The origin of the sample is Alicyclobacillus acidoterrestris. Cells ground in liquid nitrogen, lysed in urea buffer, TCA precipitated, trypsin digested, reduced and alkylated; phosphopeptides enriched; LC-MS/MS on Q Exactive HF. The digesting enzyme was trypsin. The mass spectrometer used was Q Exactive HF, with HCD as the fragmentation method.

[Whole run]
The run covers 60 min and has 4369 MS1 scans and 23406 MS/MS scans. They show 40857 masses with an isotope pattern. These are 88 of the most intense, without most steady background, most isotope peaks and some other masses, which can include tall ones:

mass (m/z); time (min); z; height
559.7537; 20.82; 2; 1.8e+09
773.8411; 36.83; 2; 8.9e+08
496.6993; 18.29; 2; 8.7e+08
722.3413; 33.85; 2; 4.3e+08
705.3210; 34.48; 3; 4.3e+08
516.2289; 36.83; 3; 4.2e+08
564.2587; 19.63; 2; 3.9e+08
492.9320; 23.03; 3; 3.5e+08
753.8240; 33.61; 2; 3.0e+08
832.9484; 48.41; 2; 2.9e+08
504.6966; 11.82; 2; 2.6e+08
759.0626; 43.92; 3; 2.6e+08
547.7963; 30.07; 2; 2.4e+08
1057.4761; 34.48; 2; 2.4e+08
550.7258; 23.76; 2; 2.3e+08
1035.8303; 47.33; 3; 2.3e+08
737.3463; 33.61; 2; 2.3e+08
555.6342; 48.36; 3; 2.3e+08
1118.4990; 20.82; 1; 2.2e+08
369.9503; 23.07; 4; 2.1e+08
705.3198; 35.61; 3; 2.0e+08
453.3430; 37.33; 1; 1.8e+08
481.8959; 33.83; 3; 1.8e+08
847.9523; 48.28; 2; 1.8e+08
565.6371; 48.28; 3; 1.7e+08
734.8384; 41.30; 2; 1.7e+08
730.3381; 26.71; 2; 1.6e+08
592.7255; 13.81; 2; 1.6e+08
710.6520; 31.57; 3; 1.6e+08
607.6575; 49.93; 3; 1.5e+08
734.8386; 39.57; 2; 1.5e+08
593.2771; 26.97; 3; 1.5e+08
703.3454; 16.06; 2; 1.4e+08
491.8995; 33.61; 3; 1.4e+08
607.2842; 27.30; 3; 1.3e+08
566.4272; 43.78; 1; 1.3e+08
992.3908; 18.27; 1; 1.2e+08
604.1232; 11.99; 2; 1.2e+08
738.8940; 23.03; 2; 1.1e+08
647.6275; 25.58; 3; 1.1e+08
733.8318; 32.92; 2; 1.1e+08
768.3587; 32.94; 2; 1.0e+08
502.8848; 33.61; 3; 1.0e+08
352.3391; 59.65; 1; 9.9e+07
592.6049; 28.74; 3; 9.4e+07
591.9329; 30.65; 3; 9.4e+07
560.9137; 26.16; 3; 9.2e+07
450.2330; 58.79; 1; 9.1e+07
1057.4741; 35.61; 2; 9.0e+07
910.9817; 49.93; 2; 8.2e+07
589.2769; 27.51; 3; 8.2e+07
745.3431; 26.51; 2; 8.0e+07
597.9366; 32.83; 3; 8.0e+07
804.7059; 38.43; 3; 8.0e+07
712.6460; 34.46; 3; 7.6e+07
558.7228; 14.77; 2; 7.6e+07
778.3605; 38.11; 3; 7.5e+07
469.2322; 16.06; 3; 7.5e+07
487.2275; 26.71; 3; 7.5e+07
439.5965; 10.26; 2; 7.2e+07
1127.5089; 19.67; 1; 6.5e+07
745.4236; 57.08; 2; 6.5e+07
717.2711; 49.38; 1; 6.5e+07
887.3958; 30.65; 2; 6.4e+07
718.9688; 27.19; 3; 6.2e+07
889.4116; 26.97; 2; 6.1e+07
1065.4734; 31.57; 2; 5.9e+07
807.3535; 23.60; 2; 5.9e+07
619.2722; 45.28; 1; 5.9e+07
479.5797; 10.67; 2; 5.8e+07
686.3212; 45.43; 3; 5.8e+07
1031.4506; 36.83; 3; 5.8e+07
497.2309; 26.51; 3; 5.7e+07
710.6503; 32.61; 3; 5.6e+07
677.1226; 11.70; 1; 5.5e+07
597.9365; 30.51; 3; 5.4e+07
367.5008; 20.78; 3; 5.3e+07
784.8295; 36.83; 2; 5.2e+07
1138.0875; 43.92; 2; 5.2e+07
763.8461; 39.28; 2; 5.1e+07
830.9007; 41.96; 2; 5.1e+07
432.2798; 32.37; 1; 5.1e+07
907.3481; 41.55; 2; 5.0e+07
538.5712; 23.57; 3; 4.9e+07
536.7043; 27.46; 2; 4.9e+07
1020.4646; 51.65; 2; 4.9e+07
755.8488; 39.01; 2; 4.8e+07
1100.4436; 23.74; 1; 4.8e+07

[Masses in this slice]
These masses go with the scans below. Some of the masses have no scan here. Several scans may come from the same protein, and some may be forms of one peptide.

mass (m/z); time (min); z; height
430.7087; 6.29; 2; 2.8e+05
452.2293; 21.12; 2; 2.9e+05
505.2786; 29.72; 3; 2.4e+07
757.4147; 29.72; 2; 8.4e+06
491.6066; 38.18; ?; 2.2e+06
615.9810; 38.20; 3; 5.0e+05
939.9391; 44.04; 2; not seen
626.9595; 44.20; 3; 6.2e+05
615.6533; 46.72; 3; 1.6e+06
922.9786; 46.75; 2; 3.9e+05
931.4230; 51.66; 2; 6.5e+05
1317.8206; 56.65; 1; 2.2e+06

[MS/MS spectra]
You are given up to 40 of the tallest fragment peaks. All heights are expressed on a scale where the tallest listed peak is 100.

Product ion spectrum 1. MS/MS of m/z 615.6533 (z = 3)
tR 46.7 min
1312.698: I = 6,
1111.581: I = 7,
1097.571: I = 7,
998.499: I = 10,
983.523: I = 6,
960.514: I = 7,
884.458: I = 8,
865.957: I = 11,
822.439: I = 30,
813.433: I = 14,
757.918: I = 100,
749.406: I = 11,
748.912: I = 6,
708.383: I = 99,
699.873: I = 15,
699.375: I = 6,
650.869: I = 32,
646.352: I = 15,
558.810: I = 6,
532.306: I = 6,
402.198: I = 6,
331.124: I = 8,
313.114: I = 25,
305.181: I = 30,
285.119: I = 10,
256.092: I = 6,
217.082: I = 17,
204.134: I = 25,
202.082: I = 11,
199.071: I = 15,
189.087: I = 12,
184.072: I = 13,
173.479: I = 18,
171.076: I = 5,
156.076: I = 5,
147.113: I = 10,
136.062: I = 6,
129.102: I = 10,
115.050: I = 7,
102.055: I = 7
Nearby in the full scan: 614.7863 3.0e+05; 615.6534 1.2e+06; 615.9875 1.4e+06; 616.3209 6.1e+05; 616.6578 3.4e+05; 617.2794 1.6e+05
Likeliest peptide: GGSEVDALRNSLNNLTGK [99%]
Fragment ions:
102.055 → imm(E)
115.050 → b_2
129.102 → y_1-H2O
147.113 → y_1
184.072 → b_3-H2O
189.087 → int. SE-CO
199.071 → int. SE-H2O
202.082 → b_3
204.134 → y_2
217.082 → int. SE
305.181 → y_3
313.114 → b_4-H2O
331.124 → b_4
532.306 → y_5
558.810 → y_10++
646.352 → y_6
650.869 → y_12++
699.375 → y_13-H2O++
699.873 → y_13-NH3++
708.383 → y_13++
748.912 → y_14-H2O++
749.406 → y_14-NH3++
757.918 → y_14++
813.433 → y_15-H2O++
822.439 → y_15++
865.957 → y_16++
960.514 → y_9

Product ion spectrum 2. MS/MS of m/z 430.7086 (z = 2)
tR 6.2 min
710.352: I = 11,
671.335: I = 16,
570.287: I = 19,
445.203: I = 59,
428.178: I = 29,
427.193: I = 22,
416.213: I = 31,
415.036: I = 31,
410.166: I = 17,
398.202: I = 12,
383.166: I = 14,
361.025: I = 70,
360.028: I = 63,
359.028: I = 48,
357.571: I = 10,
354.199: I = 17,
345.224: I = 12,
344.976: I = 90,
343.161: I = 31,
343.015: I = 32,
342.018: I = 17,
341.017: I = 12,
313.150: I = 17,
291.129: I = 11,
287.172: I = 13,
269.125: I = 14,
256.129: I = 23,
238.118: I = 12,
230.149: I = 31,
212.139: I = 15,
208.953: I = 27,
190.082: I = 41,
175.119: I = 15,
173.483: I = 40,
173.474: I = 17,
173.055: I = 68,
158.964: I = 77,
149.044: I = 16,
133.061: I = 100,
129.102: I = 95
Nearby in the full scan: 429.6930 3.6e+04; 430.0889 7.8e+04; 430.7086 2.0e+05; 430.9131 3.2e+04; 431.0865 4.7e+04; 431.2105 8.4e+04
Likeliest peptide: TKGEPGTGN [99%]
Fragment ions:
133.061 → y_1
173.055 → y_2-NH3
190.082 → y_2
212.139 → b_2-H2O
230.149 → b_2
238.118 → int. PGT-H2O
256.129 → int. PGT
287.172 → b_3
291.129 → y_3
313.150 → int. PGTG
398.202 → b_4-H2O
416.213 → b_4
427.193 → y_5-H2O
428.178 → y_5-NH3
445.203 → y_5
570.287 → b_6
671.335 → b_7
710.352 → b_8-H2O

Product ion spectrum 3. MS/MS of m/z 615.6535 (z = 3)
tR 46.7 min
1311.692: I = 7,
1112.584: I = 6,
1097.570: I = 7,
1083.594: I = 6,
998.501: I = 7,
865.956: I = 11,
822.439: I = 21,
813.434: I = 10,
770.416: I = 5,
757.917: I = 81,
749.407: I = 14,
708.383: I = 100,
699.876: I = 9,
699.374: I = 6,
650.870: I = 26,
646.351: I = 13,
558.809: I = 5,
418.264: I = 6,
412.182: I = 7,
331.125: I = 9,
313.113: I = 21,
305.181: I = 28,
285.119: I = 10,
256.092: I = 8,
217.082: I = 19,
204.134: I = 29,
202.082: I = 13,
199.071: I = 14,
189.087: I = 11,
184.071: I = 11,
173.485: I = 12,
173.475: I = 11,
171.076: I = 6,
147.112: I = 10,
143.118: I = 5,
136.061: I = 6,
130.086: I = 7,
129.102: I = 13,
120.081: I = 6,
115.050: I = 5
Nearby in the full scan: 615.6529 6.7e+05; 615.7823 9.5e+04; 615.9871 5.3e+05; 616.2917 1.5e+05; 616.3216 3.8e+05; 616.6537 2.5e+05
Same precursor as scan 1 and at about the same time. Shared peaks include scan 1's y_3, y_6, y_10++, y_12++, y_13++, y_14++, y_15++ and y_16++.
Likeliest peptide: GGSEVDALRNSLNNLTGK [99%]
Fragment ions:
115.050 → b_2
129.102 → y_1-H2O
130.086 → y_1-NH3
147.112 → y_1
184.071 → b_3-H2O
189.087 → int. SE-CO
199.071 → int. SE-H2O
202.082 → b_3
204.134 → y_2
217.082 → int. SE
305.181 → y_3
313.113 → b_4-H2O
331.125 → b_4
412.182 → b_5-H2O
418.264 → y_4
558.809 → y_10++
646.351 → y_6
650.870 → y_12++
699.374 → y_13-H2O++
699.876 → y_13-NH3++
708.383 → y_13++
749.407 → y_14-NH3++
757.917 → y_14++
813.434 → y_15-H2O++
822.439 → y_15++
865.956 → y_16++

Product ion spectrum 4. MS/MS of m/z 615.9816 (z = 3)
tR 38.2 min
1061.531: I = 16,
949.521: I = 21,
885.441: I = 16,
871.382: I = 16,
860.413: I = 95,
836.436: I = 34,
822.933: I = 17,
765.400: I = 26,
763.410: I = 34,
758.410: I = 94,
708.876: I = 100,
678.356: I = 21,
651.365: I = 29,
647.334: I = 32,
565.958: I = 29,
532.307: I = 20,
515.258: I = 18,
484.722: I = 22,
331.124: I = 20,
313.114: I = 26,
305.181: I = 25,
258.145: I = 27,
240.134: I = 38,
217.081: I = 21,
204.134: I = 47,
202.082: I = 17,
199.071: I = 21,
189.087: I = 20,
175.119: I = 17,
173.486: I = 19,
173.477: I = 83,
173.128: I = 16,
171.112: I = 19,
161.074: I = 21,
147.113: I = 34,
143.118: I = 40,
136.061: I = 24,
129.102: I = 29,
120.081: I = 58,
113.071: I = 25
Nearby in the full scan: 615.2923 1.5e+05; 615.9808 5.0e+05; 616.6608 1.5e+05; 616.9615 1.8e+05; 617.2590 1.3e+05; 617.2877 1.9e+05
Compared with scan 3, the neutral mass is about 0.98 Da heavier. Shared peaks include scan 3's b_3, b_4, y_1, y_2 and y_3. Moved by the same mass, divided by the ion's charge: that scan's y_6 to 647.334, y_12++ to 651.365, y_13++ to 708.876, y_14++ to 758.410, y_15++ to 822.933.
Likeliest peptide: GGSEVDALRNSLN[Deamidated]NLTGK [90%]
Fragment ions:
129.102 → y_1-H2O
147.113 → y_1
202.082 → b_3
204.134 → y_2
258.145 → y_5-NH3++
305.181 → y_3
313.114 → b_4-H2O
331.124 → b_4
532.307 → y_5
647.334 → y_6
651.365 → y_12++
708.876 → y_13++
758.410 → y_14++
822.933 → y_15++
885.441 → b_9

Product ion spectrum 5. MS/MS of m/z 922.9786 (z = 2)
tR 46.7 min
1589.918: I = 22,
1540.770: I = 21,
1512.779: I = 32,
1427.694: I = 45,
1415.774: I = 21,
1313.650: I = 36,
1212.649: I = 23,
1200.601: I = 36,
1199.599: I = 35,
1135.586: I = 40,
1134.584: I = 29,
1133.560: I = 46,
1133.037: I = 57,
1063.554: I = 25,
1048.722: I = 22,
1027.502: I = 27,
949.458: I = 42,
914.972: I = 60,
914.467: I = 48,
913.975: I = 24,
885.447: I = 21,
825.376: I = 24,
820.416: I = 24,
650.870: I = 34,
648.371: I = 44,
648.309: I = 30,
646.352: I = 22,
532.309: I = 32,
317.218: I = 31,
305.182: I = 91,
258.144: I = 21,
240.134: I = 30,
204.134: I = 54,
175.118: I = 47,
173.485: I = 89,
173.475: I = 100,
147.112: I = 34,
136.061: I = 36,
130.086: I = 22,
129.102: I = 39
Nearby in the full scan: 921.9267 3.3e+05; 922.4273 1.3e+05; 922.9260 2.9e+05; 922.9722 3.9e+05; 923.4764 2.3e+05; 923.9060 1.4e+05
The same neutral mass as scan 3, at another charge and at about the same time. Recurring here: scan 3's y_1, y_2, y_3, y_6 and y_12++.
Likeliest peptide: GGSEVDALRNSLNNLTGK [99%]
Fragment ions:
129.102 → y_1-H2O
130.086 → y_1-NH3
147.112 → y_1
204.134 → y_2
305.182 → y_3
532.309 → y_5
646.352 → y_6
650.870 → y_12++
885.447 → b_9
913.975 → precursor-H2O++
914.467 → precursor-NH3++
914.972 → precursor-NH3++ M+1
1199.599 → b_12
1200.601 → b_12 M+1
1313.650 → b_13
1427.694 → b_14
1512.779 → a_15
1540.770 → b_15

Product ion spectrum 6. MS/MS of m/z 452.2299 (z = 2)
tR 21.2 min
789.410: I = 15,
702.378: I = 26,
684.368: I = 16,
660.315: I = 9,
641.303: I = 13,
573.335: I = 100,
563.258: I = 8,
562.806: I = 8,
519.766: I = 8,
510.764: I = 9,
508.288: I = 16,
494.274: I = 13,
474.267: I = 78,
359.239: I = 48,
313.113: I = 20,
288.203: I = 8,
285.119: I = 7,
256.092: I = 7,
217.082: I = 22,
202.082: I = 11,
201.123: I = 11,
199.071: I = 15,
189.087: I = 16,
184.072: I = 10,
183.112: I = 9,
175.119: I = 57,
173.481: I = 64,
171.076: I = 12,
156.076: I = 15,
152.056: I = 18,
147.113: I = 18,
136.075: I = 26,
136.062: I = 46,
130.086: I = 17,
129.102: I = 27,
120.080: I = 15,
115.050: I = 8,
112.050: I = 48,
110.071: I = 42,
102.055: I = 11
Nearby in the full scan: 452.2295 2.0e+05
Likeliest peptide: GGSEVDALR [99%]
Fragment ions:
102.055 → imm(E)
115.050 → b_2
175.119 → y_1
184.072 → b_3-H2O
189.087 → int. SE-CO
199.071 → int. SE-H2O
202.082 → b_3
217.082 → int. SE
288.203 → y_2
313.113 → b_4-H2O
359.239 → y_3
474.267 → y_4
573.335 → y_5
684.368 → y_6-H2O
702.378 → y_6
789.410 → y_7

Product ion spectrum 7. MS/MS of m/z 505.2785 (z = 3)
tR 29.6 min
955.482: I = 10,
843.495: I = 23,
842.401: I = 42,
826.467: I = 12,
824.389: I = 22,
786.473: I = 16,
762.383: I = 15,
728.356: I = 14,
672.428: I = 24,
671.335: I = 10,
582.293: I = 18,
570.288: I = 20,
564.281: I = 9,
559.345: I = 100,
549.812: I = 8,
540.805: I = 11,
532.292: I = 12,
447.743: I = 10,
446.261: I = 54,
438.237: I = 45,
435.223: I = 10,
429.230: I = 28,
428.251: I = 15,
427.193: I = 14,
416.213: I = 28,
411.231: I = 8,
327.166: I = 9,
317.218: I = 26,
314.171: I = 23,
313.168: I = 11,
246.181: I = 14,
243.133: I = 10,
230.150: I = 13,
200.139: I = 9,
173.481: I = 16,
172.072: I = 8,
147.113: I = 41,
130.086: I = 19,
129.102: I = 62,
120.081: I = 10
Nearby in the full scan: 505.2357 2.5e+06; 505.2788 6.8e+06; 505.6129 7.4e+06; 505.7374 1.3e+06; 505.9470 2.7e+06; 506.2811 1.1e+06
Against scan 2, this peptide measures about 653.41 Da heavier. Recurring here: scan 2's b_2, b_4, b_6 and b_7. Moved by the same mass: scan 2's y_1 to 786.473 (y_7 here), y_2 to 843.495 (y_8 here).
Likeliest peptide: TKGEPGTGNIIEAVK [99%]
Fragment ions:
129.102 → y_1-H2O
130.086 → y_1-NH3
147.113 → y_1
172.072 → int. GN
230.150 → b_2
243.133 → int. IE
246.181 → y_2
314.171 → int. IEA
317.218 → y_3
327.166 → b_7-H2O++
416.213 → b_4
427.193 → int. PGTGN
428.251 → y_4-H2O
429.230 → y_4-NH3
446.261 → y_4
540.805 → y_11-H2O++
549.812 → y_11++
559.345 → y_5
570.288 → b_6
671.335 → b_7
672.428 → y_6
728.356 → b_8
786.473 → y_7
824.389 → b_9-H2O
826.467 → y_8-NH3
842.401 → b_9
843.495 → y_8
955.482 → b_10

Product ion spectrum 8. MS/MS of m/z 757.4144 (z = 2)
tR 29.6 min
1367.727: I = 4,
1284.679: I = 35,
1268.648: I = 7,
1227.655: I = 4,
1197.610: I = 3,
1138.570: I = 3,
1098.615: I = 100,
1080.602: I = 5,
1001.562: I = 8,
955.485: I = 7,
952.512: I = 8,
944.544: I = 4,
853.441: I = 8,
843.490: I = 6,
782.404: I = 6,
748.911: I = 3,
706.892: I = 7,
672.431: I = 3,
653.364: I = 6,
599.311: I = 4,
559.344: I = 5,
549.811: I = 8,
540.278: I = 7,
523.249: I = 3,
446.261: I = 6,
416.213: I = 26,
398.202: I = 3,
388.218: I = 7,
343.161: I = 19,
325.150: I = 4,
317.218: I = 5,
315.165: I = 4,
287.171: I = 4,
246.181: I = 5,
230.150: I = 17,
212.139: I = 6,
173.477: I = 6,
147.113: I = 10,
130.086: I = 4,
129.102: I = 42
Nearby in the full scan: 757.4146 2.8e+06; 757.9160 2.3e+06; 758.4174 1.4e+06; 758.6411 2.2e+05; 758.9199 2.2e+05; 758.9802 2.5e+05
Same neutral mass as scan 7, at another charge and at about the same time. Recurring here: scan 7's y_1, y_2, y_3, y_4, y_5, y_6, y_8 and y_11++.
Likeliest peptide: TKGEPGTGNIIEAVK [99%]
Fragment ions:
129.102 → y_1-H2O
130.086 → y_1-NH3
147.113 → y_1
212.139 → b_2-H2O
230.150 → b_2
246.181 → y_2
287.171 → b_3
315.165 → int. KGE
317.218 → y_3
388.218 → a_4
398.202 → b_4-H2O
416.213 → b_4
446.261 → y_4
540.278 → int. PGTGNI
549.811 → y_11++
559.344 → y_5
599.311 → b_12++
672.431 → y_6
706.892 → y_14++
843.490 → y_8
944.544 → y_9
955.485 → b_10
1001.562 → y_10
1080.602 → y_11-H2O
1098.615 → y_11
1197.610 → b_12
1227.655 → y_12
1268.648 → b_13
1284.679 → y_13
1367.727 → b_14

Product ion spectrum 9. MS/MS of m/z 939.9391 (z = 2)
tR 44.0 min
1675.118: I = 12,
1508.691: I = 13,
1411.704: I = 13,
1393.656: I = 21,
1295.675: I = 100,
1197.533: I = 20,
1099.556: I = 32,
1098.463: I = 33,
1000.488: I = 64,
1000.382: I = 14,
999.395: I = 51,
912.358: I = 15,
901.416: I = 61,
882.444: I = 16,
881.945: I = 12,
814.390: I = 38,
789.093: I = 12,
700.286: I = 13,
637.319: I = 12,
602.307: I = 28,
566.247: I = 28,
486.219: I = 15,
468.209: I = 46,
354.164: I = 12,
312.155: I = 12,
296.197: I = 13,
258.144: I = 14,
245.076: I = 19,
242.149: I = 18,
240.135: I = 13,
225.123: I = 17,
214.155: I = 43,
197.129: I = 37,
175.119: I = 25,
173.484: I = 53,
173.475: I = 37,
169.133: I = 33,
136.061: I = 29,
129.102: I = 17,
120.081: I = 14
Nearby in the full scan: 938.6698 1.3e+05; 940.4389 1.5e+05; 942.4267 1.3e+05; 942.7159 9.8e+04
Likeliest peptide: QLEDPVVVSPDMGGVT[Phospho]R [99%]
Fragment ions:
169.133 → int. PV-CO
175.119 → y_1
197.129 → int. PV
214.155 → a_2
225.123 → b_2-NH3
242.149 → b_2
245.076 → int. ED
296.197 → int. PVV
312.155 → int. DPV
354.164 → b_3-NH3
468.209 → b_4-H2O
486.219 → b_4
566.247 → b_5-NH3
602.307 → y_6-H3PO4
700.286 → y_6
814.390 → y_8-H3PO4
901.416 → y_9-H3PO4
912.358 → y_8
999.395 → y_9
1000.488 → y_10-H3PO4
1098.463 → y_10
1099.556 → y_11-H3PO4
1197.533 → y_11
1295.675 → y_13-H3PO4
1393.656 → y_13
1508.691 → y_14

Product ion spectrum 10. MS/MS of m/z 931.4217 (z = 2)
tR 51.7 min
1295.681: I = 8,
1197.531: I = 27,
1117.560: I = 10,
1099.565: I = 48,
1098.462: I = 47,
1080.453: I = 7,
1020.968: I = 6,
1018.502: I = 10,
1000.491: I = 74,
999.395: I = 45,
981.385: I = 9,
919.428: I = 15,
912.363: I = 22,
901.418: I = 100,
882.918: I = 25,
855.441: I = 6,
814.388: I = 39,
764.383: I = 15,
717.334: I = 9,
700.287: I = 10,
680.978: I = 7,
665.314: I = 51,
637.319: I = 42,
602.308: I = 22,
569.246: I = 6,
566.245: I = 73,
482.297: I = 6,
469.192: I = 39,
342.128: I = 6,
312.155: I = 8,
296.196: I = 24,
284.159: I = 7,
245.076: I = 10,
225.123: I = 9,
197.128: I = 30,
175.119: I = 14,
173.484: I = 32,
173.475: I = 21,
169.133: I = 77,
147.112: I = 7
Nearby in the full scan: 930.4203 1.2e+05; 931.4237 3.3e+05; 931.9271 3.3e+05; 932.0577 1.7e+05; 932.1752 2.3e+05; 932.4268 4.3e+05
Relative to scan 9, the neutral mass is about 17.03 Da lighter. The peaks in common include that scan's y_1, y_6, y_8, y_9, y_10 and y_11. Shifted by that mass: that scan's b_4 to 469.192.
Likeliest peptide: [Gln->pyro-Glu]-QLEDPVVVSPDMGGVT[Phospho]R [99%]
Fragment ions:
175.119 → y_1
197.128 → a_2
225.123 → b_2
245.076 → int. ED
284.159 → int. VSP
296.196 → int. PVV
312.155 → int. DPV
342.128 → int. EDP
469.192 → b_4
482.297 → int. PVVVS
566.245 → b_5
569.246 → y_5
602.308 → y_6-H3PO4
637.319 → a_6
665.314 → b_6
700.287 → y_6
717.334 → y_7-H3PO4
764.383 → b_7
814.388 → y_8-H3PO4
901.418 → y_9-H3PO4
912.363 → y_8
981.385 → y_9-H2O
999.395 → y_9
1000.491 → y_10-H3PO4
1080.453 → y_10-H2O
1098.462 → y_10
1197.531 → y_11
1295.681 → y_13-H3PO4

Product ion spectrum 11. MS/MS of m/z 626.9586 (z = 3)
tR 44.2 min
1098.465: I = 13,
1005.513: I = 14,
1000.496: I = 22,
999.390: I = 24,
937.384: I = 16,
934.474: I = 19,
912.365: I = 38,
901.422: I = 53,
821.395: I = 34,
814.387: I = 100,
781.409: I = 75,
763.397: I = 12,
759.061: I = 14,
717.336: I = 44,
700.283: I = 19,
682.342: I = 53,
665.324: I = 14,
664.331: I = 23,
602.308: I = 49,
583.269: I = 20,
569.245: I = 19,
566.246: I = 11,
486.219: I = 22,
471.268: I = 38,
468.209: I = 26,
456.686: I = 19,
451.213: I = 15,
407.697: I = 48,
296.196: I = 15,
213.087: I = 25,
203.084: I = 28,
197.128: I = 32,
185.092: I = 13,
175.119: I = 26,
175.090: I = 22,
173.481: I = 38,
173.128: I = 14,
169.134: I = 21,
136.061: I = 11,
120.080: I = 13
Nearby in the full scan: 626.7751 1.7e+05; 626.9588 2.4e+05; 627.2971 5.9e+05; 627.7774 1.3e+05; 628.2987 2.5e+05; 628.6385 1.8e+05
The same neutral mass as scan 9, at another charge and at about the same time. Recurring here: that scan's b_4, y_1, y_6, y_8, y_9 and y_10.
Likeliest peptide: QLEDPVVVSPDMGGVT[Phospho]R [99%]
Fragment ions:
169.134 → int. PV-CO
175.119 → y_1
185.092 → int. SP
197.128 → int. PV
213.087 → int. DP
296.196 → int. PVV
407.697 → y_8-H3PO4++
451.213 → y_9-H3PO4++
456.686 → y_8++
468.209 → b_4-H2O
471.268 → y_5-H3PO4
486.219 → b_4
566.246 → b_5-NH3
569.245 → y_5
583.269 → b_5
602.308 → y_6-H3PO4
664.331 → b_6-H2O
682.342 → b_6
700.283 → y_6
717.336 → y_7-H3PO4
763.397 → b_7-H2O
781.409 → b_7
814.387 → y_8-H3PO4
901.422 → y_9-H3PO4
912.365 → y_8
999.390 → y_9
1000.496 → y_10-H3PO4
1098.465 → y_10

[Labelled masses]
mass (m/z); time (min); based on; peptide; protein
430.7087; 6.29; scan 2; TKGEPGTGN; pdxS
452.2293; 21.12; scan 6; GGSEVDALR; rpsC
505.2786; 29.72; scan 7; TKGEPGTGNIIEAVK; pdxS
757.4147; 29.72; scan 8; TKGEPGTGNIIEAVK; pdxS
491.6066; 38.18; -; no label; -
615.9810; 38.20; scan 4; GGSEVDALRNSLN[Deamidated]NLTGK; rpsC
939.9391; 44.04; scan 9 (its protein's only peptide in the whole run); QLEDPVVVSPDMGGVT[Phospho]R; prs (rests on one peptide)
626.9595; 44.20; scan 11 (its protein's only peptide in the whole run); QLEDPVVVSPDMGGVT[Phospho]R; prs (rests on one peptide)
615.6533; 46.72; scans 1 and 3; GGSEVDALRNSLNNLTGK; rpsC
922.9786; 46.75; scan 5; GGSEVDALRNSLNNLTGK; rpsC
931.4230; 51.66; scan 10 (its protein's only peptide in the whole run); [Gln->pyro-Glu]-QLEDPVVVSPDMGGVT[Phospho]R; prs (rests on one peptide)
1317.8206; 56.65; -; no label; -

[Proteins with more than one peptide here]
- Scans 1, 3, 4, 5 and 6: 2 peptides of Small ribosomal subunit protein uS3 (rpsC, T0BPA8). These scans cover residues 80-97 of its 227 residues.
- Scans 2, 7 and 8: 2 peptides of Pyridoxal 5'-phosphate synthase subunit PdxS (pdxS, T0CEH5). These scans cover residues 148-162 of its 294 residues.